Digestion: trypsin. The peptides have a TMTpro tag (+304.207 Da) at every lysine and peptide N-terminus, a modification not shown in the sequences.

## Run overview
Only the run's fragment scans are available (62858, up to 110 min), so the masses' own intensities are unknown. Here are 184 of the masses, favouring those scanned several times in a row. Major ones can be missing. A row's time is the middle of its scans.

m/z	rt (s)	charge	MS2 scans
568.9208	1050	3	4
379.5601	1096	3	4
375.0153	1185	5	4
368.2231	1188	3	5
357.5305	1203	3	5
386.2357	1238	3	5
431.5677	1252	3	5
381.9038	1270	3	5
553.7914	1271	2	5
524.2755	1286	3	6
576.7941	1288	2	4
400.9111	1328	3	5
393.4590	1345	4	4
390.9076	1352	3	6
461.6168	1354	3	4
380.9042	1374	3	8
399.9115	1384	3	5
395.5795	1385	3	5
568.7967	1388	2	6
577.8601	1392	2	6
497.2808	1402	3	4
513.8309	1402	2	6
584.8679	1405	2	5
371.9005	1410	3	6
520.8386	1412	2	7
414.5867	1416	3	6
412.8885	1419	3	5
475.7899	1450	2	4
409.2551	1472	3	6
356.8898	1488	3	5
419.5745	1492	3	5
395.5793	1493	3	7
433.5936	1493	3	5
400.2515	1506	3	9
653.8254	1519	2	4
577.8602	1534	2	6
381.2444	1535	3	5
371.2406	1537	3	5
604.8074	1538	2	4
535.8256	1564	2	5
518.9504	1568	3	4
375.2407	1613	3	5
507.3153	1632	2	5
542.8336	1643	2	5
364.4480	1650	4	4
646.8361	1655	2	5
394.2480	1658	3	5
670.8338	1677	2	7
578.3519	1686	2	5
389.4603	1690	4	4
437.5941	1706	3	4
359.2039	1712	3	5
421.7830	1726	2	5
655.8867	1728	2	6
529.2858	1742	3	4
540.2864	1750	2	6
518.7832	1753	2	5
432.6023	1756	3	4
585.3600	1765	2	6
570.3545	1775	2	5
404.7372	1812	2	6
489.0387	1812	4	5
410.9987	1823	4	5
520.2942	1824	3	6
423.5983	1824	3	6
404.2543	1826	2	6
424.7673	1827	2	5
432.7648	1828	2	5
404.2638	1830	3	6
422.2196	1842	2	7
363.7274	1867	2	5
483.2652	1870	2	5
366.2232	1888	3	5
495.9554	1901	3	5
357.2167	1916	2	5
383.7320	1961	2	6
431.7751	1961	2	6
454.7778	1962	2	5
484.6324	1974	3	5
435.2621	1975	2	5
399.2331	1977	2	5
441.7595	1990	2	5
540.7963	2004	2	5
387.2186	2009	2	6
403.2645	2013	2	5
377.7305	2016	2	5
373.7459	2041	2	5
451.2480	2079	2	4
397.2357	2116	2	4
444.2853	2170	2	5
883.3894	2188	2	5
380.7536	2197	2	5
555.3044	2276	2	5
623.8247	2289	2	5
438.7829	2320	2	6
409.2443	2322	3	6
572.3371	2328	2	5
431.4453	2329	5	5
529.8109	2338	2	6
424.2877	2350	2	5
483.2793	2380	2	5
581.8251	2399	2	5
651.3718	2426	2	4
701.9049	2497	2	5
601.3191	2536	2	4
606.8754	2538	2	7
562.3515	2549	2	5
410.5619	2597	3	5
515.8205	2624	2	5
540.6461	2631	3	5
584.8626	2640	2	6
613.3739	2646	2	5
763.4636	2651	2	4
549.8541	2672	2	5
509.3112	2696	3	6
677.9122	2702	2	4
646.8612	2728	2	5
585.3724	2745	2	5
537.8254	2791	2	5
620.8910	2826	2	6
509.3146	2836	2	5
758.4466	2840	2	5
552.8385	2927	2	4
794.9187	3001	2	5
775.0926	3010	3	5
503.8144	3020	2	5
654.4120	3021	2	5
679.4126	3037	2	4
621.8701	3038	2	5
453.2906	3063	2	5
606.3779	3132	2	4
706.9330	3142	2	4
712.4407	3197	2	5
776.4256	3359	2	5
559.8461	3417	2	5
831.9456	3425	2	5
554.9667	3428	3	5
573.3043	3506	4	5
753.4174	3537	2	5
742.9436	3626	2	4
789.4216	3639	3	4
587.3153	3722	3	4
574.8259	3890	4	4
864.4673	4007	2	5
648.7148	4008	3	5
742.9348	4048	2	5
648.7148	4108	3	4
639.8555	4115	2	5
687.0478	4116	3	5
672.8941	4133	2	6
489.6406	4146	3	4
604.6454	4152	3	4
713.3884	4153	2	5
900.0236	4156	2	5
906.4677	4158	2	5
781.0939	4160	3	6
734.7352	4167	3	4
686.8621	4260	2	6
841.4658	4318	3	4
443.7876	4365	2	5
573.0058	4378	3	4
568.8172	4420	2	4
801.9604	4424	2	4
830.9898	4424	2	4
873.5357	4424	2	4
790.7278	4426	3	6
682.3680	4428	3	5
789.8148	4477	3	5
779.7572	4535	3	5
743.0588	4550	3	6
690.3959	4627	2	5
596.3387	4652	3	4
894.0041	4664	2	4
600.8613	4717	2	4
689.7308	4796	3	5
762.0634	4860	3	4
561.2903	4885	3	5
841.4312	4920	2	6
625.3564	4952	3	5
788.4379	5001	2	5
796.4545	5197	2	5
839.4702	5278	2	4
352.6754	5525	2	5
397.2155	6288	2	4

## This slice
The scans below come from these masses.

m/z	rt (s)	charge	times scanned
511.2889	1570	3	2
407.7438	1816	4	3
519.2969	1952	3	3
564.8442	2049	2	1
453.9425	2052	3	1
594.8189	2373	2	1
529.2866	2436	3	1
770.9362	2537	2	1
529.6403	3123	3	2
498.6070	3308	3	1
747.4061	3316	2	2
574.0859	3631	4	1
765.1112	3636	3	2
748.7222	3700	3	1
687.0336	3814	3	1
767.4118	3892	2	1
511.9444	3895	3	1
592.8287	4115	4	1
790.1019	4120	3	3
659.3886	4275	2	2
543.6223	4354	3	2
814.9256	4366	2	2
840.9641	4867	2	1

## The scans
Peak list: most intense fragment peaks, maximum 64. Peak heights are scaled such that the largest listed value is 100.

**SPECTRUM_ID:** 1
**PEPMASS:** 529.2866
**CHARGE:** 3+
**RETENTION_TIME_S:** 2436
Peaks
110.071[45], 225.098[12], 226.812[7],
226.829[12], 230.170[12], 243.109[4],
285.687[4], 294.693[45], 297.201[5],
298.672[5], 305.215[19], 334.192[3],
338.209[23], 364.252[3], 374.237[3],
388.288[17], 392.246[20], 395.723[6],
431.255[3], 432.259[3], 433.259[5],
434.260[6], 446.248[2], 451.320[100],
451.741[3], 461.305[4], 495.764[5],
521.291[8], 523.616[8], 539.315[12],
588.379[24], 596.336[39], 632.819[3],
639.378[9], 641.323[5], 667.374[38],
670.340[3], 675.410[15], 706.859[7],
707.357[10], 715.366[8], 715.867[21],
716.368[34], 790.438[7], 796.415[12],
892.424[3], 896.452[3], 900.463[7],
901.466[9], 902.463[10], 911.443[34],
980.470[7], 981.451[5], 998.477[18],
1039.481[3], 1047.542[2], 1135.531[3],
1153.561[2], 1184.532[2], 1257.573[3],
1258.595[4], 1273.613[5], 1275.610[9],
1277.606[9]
Peak identities: y1 +K (451.320), y2 +H (588.379), y2++ (294.693), y3 +S (675.410), y3++ (338.209), y4 +D (790.438), y4++ (395.723), y6++ +AE (495.764), y7 +G (1047.542), b1 +S (392.246), b2 +F (539.315), b3 +G (596.336), b4 +A (667.374), b5 +E (796.415), b6 +D (911.443), b7 +S (998.477), b8 +H (1135.531), y5-H2O (901.466), b7-H2O (980.470), a1 (364.252), a4 (639.378), prec-NH3+++ (523.616), int. SH (225.098), immonium H (110.071), tag ion (305.215), y5-H2O isotope (902.463)
Proposed peptides:
1) SFGAEDSHK | very high, 99%

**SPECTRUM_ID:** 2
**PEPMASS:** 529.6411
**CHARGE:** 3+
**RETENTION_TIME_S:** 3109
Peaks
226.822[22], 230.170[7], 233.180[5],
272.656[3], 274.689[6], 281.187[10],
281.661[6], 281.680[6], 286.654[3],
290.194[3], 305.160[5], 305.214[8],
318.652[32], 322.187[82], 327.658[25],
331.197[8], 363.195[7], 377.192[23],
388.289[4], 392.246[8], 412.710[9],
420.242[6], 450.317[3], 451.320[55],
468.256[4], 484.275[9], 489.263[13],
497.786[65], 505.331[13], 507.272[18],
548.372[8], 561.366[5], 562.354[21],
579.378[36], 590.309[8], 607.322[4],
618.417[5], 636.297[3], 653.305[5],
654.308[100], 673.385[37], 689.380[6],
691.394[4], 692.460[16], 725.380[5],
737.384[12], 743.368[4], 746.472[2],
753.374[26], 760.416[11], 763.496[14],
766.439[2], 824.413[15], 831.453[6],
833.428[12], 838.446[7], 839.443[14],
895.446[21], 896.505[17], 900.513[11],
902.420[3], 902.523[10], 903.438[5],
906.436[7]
Peak identities: y1 +K (451.320), y2 +Q (579.378), y2++ (290.194), y3 +L (692.460), y4 +A (763.496), b1 +D (420.242), b2 +S (507.272), b3 +M(ox) (654.308), b4 +V (753.374), b5 +A (824.413), b6 +A (895.446), y2-H2O (561.366), y2-NH3 (562.354), y2-NH3++ (281.680), y4-NH3 (746.472), b2-H2O (489.263), b3-CH4SO (590.309), b3-H2O (636.297), b4-CH4SO (689.380), b5-CH4SO (760.416), b6-CH4SO (831.453), a1 (392.246), a4 (725.380), tag ion (305.214)
Proposed peptides:
1) DSM(ox)VAALQK | very high, 99%

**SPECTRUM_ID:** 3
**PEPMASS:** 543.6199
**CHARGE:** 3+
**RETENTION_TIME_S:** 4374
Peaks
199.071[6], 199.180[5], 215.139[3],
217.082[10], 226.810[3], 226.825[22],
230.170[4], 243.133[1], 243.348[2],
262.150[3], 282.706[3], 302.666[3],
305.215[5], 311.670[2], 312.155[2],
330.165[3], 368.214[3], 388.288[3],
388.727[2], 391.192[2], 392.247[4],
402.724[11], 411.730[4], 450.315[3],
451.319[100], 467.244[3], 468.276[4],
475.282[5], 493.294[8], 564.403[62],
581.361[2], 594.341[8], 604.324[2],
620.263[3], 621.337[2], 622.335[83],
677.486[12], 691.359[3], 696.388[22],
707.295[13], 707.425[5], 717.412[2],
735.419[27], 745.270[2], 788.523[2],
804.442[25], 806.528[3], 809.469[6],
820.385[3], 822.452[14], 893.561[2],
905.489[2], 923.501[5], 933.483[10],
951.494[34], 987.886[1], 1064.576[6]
Peak identities: y2 +SR (262.150), y3 +E (391.192), y5 +ND (620.263), y6 +S (707.295), y7 +I (820.385), b1 +Y (468.276), b2 +L (581.361), b3 +D (696.388), b4 +L (809.469), tag ion (305.215)
Proposed peptides:
1) YLDLISNDESR | high, 90%

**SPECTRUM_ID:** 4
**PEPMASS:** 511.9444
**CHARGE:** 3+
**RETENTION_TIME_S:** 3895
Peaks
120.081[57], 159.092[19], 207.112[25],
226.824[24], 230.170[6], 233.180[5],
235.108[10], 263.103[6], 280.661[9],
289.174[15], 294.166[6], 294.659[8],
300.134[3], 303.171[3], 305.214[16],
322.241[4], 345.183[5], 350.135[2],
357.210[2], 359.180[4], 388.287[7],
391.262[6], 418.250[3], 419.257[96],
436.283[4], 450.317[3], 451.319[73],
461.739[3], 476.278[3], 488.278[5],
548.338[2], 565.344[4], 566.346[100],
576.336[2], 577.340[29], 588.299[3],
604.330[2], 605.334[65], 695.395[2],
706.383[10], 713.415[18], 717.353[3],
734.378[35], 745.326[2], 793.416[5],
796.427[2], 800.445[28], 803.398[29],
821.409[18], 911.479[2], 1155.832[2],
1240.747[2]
Peak identities: y1 +K (451.319), y2 +D (566.346), y3 +F (713.415), y3++ (357.210), y4 +S (800.445), b1 +N (419.257), b2 +W (605.334), b3 +E (734.378), b4 +S (821.409), y2-H2O (548.338), y5-H2O (911.479), b3-NH3 (717.353), b4-H2O (803.398), a1 (391.262), a2 (577.340), a3 (706.383), a4 (793.416), int. SF-CO (207.112), int. SF (235.108), int. FD (263.103), int. SFD (350.135), immonium F (120.081), immonium W (159.092), tag ion (305.214)
Proposed peptides:
1) NWESFDK | very high, 99%

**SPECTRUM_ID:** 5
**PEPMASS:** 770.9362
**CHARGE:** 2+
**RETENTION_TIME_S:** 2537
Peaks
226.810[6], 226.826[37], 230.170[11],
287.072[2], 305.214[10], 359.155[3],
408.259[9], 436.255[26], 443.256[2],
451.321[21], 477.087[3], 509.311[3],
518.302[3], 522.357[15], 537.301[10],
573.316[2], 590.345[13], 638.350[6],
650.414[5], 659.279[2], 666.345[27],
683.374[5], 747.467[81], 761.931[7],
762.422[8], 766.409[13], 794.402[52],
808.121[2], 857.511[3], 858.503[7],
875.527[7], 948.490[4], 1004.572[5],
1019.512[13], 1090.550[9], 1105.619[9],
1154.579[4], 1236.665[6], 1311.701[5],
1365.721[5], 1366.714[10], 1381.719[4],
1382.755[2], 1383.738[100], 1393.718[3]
Peak identities: y1 +K (451.321), y2 +A (522.357), y3 +Q (650.414), y4 +P (747.467), y5 +Q (875.527), y6 +Q(deam) (1004.572), y7 +T (1105.619), b1 +M (436.255), b2 +T (537.301), b3 +Q(deam) (666.345), b4 +Q (794.402), b6 +PQ (1019.512), b7 +A (1090.550), y5-NH3 (858.503), a1 (408.259), a2 (509.311), a3 (638.350), a4 (766.409), prec-H2O++ (761.931), prec-NH3++ (762.422), int. TQ(deam)Q (359.155), tag ion (305.214)
Proposed peptides:
1) MTQ(deam)QPQAK | very high, 99%

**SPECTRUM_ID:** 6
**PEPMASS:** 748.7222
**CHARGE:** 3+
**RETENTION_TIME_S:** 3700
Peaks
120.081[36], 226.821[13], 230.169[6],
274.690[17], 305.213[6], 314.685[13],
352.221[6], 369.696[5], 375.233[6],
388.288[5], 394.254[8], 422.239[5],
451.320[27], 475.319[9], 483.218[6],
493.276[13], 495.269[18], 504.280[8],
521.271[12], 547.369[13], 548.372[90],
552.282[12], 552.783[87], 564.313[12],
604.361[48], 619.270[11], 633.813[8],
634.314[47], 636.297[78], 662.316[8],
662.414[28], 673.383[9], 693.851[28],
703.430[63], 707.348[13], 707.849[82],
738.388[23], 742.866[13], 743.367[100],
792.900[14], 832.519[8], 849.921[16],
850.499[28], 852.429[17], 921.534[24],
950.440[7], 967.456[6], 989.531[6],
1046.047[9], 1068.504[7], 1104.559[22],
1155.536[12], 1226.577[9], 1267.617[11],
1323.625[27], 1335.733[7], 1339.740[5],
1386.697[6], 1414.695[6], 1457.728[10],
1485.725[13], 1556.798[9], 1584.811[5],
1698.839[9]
Peak identities: y3 +VTR (375.233), y4 +E (504.280), y6 +PH (738.388), y6++ (369.696), y7 +N (852.429), y8 +D (967.456), y9 +T (1068.504), y10 +S (1155.536), y11 +A (1226.577), y12 +P (1323.625), y12++ (662.316), b2 +GI (475.319), b3 +E (604.361), b4 +V (703.430), b5 +F (850.499), b6 +A (921.534), immonium F (120.081), tag ion (305.213)
Proposed peptides:
1) GIEVFAPASTDNPHEVTR | very high, 99%
Probable second peptide in the scan: RLENGDDYFAVNPK (3+), giving y1 (451.320), y2 (548.372), y3 (662.414), y5 (832.519), b6 (989.531), b7 (1104.559), b8 (1267.617), b9 (1414.695), b10 (1485.725), b12 (1698.839)

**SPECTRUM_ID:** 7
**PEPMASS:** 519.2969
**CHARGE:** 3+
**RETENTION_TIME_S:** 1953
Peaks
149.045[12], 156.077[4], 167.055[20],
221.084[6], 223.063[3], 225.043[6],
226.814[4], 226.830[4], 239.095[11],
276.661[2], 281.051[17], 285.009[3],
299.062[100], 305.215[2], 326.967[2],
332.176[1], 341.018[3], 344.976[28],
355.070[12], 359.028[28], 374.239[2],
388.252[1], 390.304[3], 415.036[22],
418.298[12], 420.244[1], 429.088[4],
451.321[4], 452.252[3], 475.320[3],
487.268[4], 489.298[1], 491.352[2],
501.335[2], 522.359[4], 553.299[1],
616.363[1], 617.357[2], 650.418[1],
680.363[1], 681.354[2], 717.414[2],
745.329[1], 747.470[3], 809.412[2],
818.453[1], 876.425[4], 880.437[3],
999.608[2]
Relative to scan 5, the neutral mass is about 15.01 Da heavier. The peaks in common include scan 5's y1, y2, y3 and y4. Shifted by that mass: that scan's b3 to 681.354, b4 to 809.412.
Peak identities: y1 +K (451.321), y2 +A (522.359), y3 +Q (650.418), y4 +P (747.470), y4++ (374.239), b1 +M(ox) (452.252), b2 +T (553.299), b3 +Q (681.354), b4 +Q (809.412), b2-CH4SO (489.298), b3-CH4SO (617.357), tag ion (305.215)
Proposed peptides:
1) M(ox)TQQPQAK | high, 90%

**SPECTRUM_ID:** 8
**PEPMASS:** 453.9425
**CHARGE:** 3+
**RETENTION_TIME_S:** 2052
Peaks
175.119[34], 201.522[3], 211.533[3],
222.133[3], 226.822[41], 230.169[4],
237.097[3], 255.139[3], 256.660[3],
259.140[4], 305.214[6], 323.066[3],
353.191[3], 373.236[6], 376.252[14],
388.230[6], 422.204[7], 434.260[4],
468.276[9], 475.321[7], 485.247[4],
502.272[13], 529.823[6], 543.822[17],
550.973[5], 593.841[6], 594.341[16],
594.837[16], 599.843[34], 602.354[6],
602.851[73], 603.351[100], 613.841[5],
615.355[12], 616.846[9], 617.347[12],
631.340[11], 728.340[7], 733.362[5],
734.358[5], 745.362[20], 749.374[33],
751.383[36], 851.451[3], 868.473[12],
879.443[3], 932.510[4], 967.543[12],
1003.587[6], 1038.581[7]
Peak identities: y1 +R (175.119), y3 +NV (388.230), y4 +N (502.272), y5 +I (615.355), b1 +A (376.252), b2 +V (475.321), b4++ +NR (373.236), b7++ +INN (543.822), y4-NH3 (485.247), y7-NH3 (868.473), y8-NH3 (967.543), tag ion (305.214)
Proposed peptides:
1) AVNRINNVR | very high, 99%

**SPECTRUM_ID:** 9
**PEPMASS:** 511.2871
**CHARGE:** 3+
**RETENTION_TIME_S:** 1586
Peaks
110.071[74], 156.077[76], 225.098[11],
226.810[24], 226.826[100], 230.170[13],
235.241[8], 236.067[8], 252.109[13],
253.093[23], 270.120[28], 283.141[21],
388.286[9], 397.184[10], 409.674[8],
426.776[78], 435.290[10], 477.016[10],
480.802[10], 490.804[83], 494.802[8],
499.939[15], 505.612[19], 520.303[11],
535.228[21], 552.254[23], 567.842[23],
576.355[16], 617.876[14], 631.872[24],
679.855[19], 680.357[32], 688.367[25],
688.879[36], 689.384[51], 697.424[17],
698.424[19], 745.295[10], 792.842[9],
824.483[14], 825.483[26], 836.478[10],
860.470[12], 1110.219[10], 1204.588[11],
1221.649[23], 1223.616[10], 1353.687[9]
Peak identities: y1 +H (156.077), y2 +N (270.120), y5 +PGQ (552.254), b2++ +KD (426.776), b3++ +Q (490.804), b5++ +PG (567.842), b6++ +Q (631.872), y2-H2O (252.109), y2-NH3 (253.093), y5-NH3 (535.228), prec-NH3+++ (505.612), int. QPG (283.141), int. PGQN (397.184), immonium H (110.071)
Proposed peptides:
1) KDQPGQNH | very high, 99%

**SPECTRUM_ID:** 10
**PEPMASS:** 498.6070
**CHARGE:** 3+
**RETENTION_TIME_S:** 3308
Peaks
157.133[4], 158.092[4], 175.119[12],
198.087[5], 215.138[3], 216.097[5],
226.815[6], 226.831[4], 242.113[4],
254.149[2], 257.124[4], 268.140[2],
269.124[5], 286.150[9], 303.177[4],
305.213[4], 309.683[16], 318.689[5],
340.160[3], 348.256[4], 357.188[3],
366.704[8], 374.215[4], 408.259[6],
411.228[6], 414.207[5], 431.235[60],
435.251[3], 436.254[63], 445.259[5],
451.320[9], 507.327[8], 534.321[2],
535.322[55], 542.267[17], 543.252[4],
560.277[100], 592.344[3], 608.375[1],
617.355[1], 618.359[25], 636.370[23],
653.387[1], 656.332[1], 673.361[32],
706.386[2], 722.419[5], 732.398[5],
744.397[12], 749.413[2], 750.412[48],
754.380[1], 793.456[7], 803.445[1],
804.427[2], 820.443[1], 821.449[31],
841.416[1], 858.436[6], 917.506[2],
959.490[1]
Peak identities: y1 +R (175.119), y2 +Q (303.177), y3 +A (374.215), y4 +G (431.235), y5 +E (560.277), y6 +I (673.361), y7 +A (744.397), y8 +N (858.436), y9 +T (959.490), b1 +M (436.254), b2 +V (535.322), b3 +T (636.370), b4 +N (750.412), b5 +A (821.449), y1-NH3 (158.092), y2-NH3 (286.150), y3-NH3 (357.188), y4-NH3 (414.207), y5-H2O (542.267), y5-NH3 (543.252), y6-NH3 (656.332), y8-NH3 (841.416), b3-H2O (618.359), b4-H2O (732.398), b5-H2O (803.445), b5-NH3 (804.427), b6-NH3 (917.506), a1 (408.259), a2 (507.327), a3 (608.375), a4 (722.419), a5 (793.456), int. TN-H2O (198.087), int. TN (216.097), int. GAQ (257.124), tag ion (305.213)
Proposed peptides:
1) MVTNAIEGAQR | very high, 99%

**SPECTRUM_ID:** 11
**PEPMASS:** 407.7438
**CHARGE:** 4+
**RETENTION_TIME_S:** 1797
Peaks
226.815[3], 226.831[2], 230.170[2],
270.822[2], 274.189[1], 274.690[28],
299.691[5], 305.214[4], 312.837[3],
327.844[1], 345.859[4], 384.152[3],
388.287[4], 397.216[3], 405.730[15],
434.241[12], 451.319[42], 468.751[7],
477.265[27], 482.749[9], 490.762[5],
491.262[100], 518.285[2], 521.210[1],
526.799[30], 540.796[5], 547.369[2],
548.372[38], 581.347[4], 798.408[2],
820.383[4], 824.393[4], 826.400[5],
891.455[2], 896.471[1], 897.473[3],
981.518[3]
Peak identities: y1 +K (451.319), y2 +P (548.372), y2++ (274.690), b2++ +RH (299.691), b4++ +PD (405.730), b4+++ (270.822), b5++ +G (434.241), b6 +N (981.518), b6++ (491.262), b6+++ (327.844), b7++ +V (540.796), b2-NH3 (581.347), b4-NH3++ (397.216), b6-NH3++ (482.749), int. PDGN (384.152), tag ion (305.214)
Proposed peptides:
1) RHPDGNVPK | very high, 99%

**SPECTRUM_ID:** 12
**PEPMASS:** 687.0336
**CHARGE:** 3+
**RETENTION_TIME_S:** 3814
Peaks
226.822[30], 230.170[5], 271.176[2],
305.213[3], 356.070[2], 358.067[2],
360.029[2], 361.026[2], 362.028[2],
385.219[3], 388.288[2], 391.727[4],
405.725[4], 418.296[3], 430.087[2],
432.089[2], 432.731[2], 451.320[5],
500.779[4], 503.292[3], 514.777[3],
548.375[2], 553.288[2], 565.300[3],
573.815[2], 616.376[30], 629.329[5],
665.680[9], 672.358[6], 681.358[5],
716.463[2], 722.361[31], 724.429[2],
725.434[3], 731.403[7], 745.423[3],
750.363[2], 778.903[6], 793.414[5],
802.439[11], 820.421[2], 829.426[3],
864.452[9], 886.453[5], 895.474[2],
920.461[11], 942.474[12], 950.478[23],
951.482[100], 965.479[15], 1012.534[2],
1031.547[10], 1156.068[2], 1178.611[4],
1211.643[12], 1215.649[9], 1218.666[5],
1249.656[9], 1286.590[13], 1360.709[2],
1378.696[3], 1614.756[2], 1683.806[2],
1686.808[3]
Peak identities: y4 (503.292), y5 +L (616.376), y6 +D (731.403), y7 +A (802.439), y9 +TQ (1031.547), y10 +F (1178.611), y11 +A (1249.656), y12 +Q(deam) (1378.696), b4++ (405.725), b6++ +AF (514.777), b7++ +T (565.300), b8++ +Q (629.329), b10++ +AD (722.361), b11++ +L (778.903), b12++ +T (829.426), b13++ +N (886.453), y2-NH3 (271.176), y3-NH3 (385.219), b4-NH3 (793.414), b5-NH3 (864.452), b5-NH3++ (432.731), b12-H2O++ (820.421), prec-NH3+++ (681.358), tag ion (305.213)
Proposed peptides:
1) GRYQ(deam)AFTQADLTNLR | high, 95%

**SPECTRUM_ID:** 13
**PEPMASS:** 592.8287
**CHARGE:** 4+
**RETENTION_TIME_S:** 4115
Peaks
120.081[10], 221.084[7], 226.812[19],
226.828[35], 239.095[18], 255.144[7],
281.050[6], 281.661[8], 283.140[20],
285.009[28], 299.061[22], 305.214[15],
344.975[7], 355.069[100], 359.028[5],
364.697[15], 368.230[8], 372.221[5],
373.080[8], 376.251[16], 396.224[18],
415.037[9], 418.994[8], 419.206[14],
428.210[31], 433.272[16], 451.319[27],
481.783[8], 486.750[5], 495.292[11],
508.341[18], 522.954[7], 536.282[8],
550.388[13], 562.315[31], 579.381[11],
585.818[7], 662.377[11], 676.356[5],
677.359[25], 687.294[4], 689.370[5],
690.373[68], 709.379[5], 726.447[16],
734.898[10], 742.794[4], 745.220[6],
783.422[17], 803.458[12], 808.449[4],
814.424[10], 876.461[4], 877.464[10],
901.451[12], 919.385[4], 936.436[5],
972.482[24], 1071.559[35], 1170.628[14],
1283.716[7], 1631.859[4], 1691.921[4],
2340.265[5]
Peak identities: y5 (677.359), y6 +H (814.424), y7 +S (901.451), y8 +A (972.482), y8++ (486.750), y9 +V (1071.559), y9++ (536.282), y10 +V (1170.628), y10++ (585.818), y11 +L (1283.716), y14++ +GGA (734.898), y15++ +P (783.422), b1 +A (376.251), b2 +G (433.272), b3 +E (562.315), b4 +Q (690.373), b5 +I (803.458), b15 (1691.921), a4 (662.377), int. PGGA (283.140), int. QIPG (396.224), int. GEQI (428.210), int. PGGALV (495.292), tag ion (305.214)
Proposed peptides:
1) AGEQIPGGALVVASHPEYIR | very high, 99%

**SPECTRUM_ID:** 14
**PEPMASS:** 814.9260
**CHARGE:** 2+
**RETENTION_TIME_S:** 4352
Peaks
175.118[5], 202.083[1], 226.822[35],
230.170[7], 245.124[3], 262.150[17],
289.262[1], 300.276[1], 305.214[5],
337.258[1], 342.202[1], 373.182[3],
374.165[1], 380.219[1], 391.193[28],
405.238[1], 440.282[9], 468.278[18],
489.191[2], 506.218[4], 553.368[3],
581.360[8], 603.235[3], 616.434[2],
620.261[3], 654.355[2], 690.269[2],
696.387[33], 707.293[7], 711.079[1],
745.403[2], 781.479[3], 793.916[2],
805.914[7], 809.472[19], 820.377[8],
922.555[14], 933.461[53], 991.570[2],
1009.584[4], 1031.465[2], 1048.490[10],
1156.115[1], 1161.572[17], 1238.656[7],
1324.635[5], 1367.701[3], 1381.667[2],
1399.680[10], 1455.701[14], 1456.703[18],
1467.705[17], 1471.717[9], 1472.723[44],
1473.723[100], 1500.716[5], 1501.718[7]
The same neutral mass as scan 3, at another charge and at about the same time. The peaks in common include scan 3's b2, b3, b4, y2, y3, y5, y6 and y7.
Peak identities: y1 +R (175.118), y2 +S (262.150), y3 +E (391.193), y4 +D (506.218), y5 +N (620.261), y6 +S (707.293), y7 +I (820.377), y8 +L (933.461), y9 +D (1048.490), y10 +L (1161.572), b1 +Y (468.278), b2 +L (581.360), b3 +D (696.387), b4 +L (809.472), b5 +I (922.555), b6 +S (1009.584), b8 +ND (1238.656), b9 +E (1367.701), y2-NH3 (245.124), y3-H2O (373.182), y3-NH3 (374.165), y4-NH3 (489.191), y5-NH3 (603.235), y6-NH3 (690.269), y9-NH3 (1031.465), b6-H2O (991.570), a1 (440.282), a2 (553.368), a4 (781.479), prec-H2O++ (805.914), int. SN (202.083), int. LDL (342.202), tag ion (305.214)
Proposed peptides:
1) YLDLISNDESR | very high, 99%

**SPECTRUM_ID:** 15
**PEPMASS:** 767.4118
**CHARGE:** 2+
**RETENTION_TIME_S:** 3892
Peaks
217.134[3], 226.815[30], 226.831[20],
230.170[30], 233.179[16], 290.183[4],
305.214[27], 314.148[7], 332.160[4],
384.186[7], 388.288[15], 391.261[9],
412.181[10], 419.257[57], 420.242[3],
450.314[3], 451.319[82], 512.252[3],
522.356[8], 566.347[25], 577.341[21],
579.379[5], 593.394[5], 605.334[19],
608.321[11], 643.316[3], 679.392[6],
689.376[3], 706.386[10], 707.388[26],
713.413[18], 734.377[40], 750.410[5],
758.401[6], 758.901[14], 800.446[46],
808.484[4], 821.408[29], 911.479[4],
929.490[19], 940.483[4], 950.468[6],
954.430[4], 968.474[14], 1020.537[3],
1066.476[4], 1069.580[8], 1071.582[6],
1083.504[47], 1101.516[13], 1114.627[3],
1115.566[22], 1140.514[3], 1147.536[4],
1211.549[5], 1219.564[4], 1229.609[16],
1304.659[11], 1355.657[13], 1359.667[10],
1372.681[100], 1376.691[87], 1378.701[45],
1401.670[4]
The same neutral mass as scan 4, at another charge and at about the same time. The peaks in common include scan 4's b1, b2, b3, b4, y1, y2, y3 and y4.
Peak identities: y1 +K (451.319), y2 +D (566.347), y3 +F (713.413), y4 +S (800.446), y5 +E (929.490), y6 +W (1115.566), b1 +N (419.257), b2 +W (605.334), b3 +E (734.377), b4 +S (821.408), b5 +F (968.474), b6 +D (1083.504), y5-H2O (911.479), b5-H2O (950.468), b6-NH3 (1066.476), a1 (391.261), a2 (577.341), a3 (706.386), a5 (940.483), prec-H2O++ (758.401), prec-NH3++ (758.901), tag ion (305.214)
Proposed peptides:
1) NWESFDK | very high, 99%

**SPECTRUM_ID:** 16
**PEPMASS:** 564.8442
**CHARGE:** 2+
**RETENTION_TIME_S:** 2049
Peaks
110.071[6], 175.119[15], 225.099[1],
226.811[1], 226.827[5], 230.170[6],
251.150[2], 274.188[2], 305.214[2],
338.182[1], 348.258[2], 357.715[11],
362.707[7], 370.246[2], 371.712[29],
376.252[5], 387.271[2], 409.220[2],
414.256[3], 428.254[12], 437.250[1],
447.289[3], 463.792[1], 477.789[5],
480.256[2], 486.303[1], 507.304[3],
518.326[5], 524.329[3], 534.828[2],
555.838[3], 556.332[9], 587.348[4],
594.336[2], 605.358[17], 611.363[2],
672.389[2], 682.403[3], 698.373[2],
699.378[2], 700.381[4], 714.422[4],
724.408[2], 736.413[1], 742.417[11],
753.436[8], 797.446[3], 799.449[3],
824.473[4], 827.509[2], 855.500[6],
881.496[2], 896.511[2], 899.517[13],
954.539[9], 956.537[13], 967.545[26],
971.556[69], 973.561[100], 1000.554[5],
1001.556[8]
Peak identities: y1 +R (175.119), y2 +V (274.188), y3 +L (387.271), y4 +H (524.329), y5 +S (611.363), y6 +A (682.403), y7 +A (753.436), b1 +A (376.252), b2 +A (447.289), b3 +A (518.326), b4 +S (605.358), b5 +H (742.417), b5++ (371.712), b6 +L (855.500), b6++ (428.254), b7++ +V (477.789), y3-NH3 (370.246), y4-NH3 (507.304), y5-NH3 (594.336), y7-NH3 (736.413), b4-H2O (587.348), b5-H2O (724.408), b5-H2O++ (362.707), a1 (348.258), a5 (714.422), a6 (827.509), prec-H2O++ (555.838), prec-NH3++ (556.332), int. SHL (338.182), int. ASHL (409.220), int. SHLV (437.250), immonium H (110.071), tag ion (305.214)
Proposed peptides:
1) AAASHLVR | very high, 99%

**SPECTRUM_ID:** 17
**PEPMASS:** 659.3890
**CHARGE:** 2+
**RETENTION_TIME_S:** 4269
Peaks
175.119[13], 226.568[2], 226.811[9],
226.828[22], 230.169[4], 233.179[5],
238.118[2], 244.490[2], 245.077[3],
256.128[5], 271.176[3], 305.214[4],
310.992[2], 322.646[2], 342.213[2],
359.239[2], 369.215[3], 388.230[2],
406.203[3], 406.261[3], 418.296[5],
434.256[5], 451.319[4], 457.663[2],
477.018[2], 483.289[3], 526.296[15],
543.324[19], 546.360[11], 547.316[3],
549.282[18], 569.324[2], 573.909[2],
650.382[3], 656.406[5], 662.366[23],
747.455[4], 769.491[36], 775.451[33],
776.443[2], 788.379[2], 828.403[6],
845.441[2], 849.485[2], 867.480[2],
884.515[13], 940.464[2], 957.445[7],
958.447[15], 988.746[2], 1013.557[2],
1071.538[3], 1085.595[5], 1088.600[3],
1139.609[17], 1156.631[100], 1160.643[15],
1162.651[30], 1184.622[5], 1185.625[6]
Peak identities: y1 +R (175.119), y3 +AL (359.239), y5 +PS (543.324), y6 +I (656.406), y7 +L (769.491), y8 +D (884.515), b1 +E (434.256), b2 +D (549.282), b3 +L (662.366), b4 +I (775.451), y2-NH3 (271.176), y3-NH3 (342.213), y5-NH3 (526.296), a1 (406.261), a4 (747.455), prec-H2O++ (650.382), int. PSA-H2O (238.118), int. PSA (256.128), int. IPSA (369.215), tag ion (305.214)
Proposed peptides:
1) EDLIPSALR | very high, 99%

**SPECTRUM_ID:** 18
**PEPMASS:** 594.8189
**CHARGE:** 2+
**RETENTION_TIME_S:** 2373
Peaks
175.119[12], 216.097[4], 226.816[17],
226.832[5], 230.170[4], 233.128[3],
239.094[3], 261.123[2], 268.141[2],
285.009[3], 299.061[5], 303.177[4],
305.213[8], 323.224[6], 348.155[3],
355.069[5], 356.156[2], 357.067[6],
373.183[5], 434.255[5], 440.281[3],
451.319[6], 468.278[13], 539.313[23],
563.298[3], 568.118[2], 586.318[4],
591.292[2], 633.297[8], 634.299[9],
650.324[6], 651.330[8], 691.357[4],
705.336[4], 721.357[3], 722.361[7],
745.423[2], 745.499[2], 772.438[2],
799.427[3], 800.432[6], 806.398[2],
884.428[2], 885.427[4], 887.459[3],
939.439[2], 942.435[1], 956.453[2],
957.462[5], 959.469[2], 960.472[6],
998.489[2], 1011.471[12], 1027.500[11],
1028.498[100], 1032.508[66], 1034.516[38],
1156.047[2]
Peak identities: y1 +R (175.119), y2 +Q (303.177), y5 +PYS (650.324), y6 +A (721.357), b1 +Y (468.278), b2 +A (539.313), b4 +PY (799.427), y3-NH3 (373.183), y5-NH3 (633.297), a1 (440.281), tag ion (305.213)
Proposed peptides:
1) YAPYSQR | moderate, 80%

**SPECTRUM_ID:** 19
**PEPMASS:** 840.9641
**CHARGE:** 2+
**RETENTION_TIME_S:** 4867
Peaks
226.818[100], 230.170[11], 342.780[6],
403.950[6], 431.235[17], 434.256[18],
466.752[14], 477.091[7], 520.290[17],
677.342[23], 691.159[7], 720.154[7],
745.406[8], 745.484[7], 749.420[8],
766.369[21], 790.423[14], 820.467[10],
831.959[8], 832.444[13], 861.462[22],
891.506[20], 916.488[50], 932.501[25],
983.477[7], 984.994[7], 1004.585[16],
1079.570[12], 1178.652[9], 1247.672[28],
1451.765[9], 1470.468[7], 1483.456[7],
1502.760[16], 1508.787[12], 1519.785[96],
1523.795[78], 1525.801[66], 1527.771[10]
Peak identities: y6 (749.420), y7 +A (820.467), y8 +A (891.506), y9 +L (1004.585), y11 +NE (1247.672), b1 +E (434.256), b3 +NE (677.342), b4 +L (790.423), b5 +A (861.462), b6 +A (932.501), b7 +F (1079.570), prec-H2O++ (831.959), prec-NH3++ (832.444)
Proposed peptides:
1) ENELAAFVTQVR | very high, 99%

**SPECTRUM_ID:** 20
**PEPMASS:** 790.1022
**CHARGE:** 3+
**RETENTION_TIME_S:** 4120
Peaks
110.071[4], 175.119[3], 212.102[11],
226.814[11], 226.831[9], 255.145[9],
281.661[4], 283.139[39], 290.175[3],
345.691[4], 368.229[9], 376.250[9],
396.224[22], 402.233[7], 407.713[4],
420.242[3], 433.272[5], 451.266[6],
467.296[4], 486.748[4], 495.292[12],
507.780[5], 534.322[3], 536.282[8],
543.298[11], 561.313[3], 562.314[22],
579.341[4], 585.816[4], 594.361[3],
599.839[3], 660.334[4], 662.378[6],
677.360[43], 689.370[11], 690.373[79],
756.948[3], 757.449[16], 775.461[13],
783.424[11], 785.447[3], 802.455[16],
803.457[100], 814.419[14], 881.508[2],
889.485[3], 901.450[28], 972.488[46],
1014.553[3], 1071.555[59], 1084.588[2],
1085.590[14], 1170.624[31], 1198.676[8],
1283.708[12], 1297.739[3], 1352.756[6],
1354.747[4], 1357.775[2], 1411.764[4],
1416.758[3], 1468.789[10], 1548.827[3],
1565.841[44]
Same neutral mass as scan 13, at another charge and at about the same time. Recurring here: that scan's y8, y8++, y9, y9++, y10, y10++, y11 and y15++.
Peak identities: y1 +R (175.119), y3 +YI (451.266), y5 +PE (677.360), y6 +H (814.419), y6++ (407.713), y7 +S (901.450), y8 +A (972.488), y8++ (486.748), y9 +V (1071.555), y9++ (536.282), y10 +V (1170.624), y10++ (585.816), y11 +L (1283.708), y12 +A (1354.747), y13 +G (1411.764), y14 +G (1468.789), y15 +P (1565.841), y15++ (783.424), b1 +A (376.250), b2 +G (433.272), b3 +E (562.314), b4 +Q (690.373), b5 +I (803.457), b8 +PGG (1014.553), b9 +A (1085.590), b10 +L (1198.676), b11 +V (1297.739), y5-NH3 (660.334), y15-NH3 (1548.827), b5-H2O (785.447), a3 (534.322), a4 (662.378), a5 (775.461), int. PGG (212.102), int. PGGA (283.139), int. QIPG (396.224), int. PGGALV (495.292), immonium H (110.071)
Proposed peptides:
1) AGEQIPGGALVVASHPEYIR | very high, 99%

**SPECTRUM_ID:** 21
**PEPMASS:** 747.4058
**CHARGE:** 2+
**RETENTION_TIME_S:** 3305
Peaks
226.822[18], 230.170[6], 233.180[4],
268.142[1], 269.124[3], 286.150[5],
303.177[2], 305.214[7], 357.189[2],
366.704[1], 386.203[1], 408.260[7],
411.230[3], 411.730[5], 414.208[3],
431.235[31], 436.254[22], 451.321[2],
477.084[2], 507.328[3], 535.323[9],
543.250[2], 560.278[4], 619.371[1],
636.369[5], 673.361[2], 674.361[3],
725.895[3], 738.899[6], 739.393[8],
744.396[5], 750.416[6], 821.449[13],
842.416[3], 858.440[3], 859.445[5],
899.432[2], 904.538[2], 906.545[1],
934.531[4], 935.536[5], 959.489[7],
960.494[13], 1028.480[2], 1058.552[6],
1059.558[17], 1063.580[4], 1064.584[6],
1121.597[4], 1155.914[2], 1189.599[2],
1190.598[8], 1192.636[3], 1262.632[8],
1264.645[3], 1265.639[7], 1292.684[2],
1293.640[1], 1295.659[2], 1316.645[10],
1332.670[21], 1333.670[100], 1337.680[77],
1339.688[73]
The same neutral mass as scan 10, at another charge and at about the same time. The peaks in common include scan 10's b5, y2, y4, y5, y6, y7, y8 and y9.
Peak identities: y2 +QR (303.177), y4 +GA (431.235), y5 +E (560.278), y6 +I (673.361), y7 +A (744.396), y8 +N (858.440), y9 +T (959.489), y10 +V (1058.552), b1 +M (436.254), b2 +V (535.323), b3 +T (636.369), b4 +N (750.416), b5 +A (821.449), b6 +I (934.531), b7 +E (1063.580), y2-NH3 (286.150), y3-NH3 (357.189), y4-NH3 (414.208), y5-NH3 (543.250), a1 (408.260), a2 (507.328), a6 (906.545), prec-NH3++ (738.899), int. VTNA (386.203), tag ion (305.214)
Proposed peptides:
1) MVTNAIEGAQR | very high, 99%

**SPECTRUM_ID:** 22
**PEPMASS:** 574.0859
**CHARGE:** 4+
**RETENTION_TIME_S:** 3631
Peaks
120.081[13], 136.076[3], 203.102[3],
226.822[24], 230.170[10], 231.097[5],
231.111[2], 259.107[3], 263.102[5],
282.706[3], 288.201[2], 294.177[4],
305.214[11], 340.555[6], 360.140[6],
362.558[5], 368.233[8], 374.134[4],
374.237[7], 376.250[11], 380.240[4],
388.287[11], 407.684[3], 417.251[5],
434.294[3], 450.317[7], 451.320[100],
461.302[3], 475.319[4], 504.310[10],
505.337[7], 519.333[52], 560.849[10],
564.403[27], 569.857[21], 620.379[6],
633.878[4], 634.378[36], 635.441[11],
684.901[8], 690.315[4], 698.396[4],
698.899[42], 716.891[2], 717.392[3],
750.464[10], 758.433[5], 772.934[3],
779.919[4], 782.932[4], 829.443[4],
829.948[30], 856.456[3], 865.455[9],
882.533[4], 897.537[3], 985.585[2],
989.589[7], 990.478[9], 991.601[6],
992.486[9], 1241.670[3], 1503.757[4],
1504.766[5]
Peak identities: y1 +K (451.320), y2 +I (564.403), y2++ (282.706), y3 +A (635.441), y4 +D (750.464), y5 +F (897.537), b1 +A (376.250), b2 +Q (504.310), b4++ +TK (519.333), b5++ +T (569.857), b6++ +E (634.378), b7++ +E (698.899), b9++ +FD (829.948), y1-NH3 (434.294), b5-H2O++ (560.849), b10-H2O++ (856.456), int. TE-CO (203.102), int. TE (231.097), int. FD (263.102), int. TEE (360.140), immonium F (120.081), tag ion (305.214)
Proposed peptides:
1) AQTKTEEFDAIK | very high, 99%

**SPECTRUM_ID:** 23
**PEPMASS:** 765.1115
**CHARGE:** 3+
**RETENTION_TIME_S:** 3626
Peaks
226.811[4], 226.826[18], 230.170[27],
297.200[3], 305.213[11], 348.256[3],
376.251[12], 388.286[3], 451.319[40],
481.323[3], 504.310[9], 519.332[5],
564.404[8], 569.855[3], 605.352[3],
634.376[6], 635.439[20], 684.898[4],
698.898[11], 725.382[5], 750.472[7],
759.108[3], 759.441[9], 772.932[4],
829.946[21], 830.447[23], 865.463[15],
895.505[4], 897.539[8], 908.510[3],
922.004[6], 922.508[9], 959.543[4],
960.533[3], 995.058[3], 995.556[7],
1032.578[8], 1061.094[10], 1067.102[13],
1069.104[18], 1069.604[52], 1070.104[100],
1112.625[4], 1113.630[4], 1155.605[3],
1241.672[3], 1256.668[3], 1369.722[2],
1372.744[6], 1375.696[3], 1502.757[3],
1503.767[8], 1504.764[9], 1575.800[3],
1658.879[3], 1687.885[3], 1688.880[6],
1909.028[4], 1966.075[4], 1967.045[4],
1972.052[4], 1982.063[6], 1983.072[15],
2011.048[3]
Same neutral mass as scan 22, at another charge and at about the same time. The peaks in common include that scan's b6++, b7++, b9++, y1, y2, y3, y4 and y5.
Peak identities: y1 +K (451.319), y2 +I (564.404), y3 +A (635.439), y4 +D (750.472), y5 +F (897.539), y7 +EE (1155.605), y8 +T (1256.668), y10++ +TK (895.505), y11++ +Q (959.543), b1 +A (376.251), b2 +Q (504.310), b3 +T (605.352), b4++ +K (519.332), b5++ +T (569.855), b6++ +E (634.376), b7++ +E (698.898), b9 +FD (1658.879), b9++ (829.946), b10++ +A (865.463), b11++ +I (922.004), a1 (348.256), prec-H2O+++ (759.108), prec-NH3+++ (759.441), tag ion (305.213), b9++ isotope (830.447), b11++ isotope (922.508)
Proposed peptides:
1) AQTKTEEFDAIK | very high, 99%

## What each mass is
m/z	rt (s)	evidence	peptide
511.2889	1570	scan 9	KDQPGQNH
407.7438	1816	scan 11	RHPDGNVPK
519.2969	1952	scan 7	M(ox)TQQPQAK
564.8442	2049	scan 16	AAASHLVR
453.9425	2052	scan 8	AVNRINNVR
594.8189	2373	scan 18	YAPYSQR (uncertain)
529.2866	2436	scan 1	SFGAEDSHK
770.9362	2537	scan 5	MTQ(deam)QPQAK
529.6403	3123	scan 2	DSM(ox)VAALQK
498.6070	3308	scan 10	MVTNAIEGAQR
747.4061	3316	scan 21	MVTNAIEGAQR
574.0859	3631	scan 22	AQTKTEEFDAIK
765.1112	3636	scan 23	AQTKTEEFDAIK
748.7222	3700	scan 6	GIEVFAPASTDNPHEVTR
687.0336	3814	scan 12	GRYQ(deam)AFTQADLTNLR
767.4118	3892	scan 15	NWESFDK
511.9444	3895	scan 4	NWESFDK
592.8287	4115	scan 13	AGEQIPGGALVVASHPEYIR
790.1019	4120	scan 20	AGEQIPGGALVVASHPEYIR
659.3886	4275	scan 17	EDLIPSALR
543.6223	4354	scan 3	YLDLISNDESR
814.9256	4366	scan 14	YLDLISNDESR
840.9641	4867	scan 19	ENELAAFVTQVR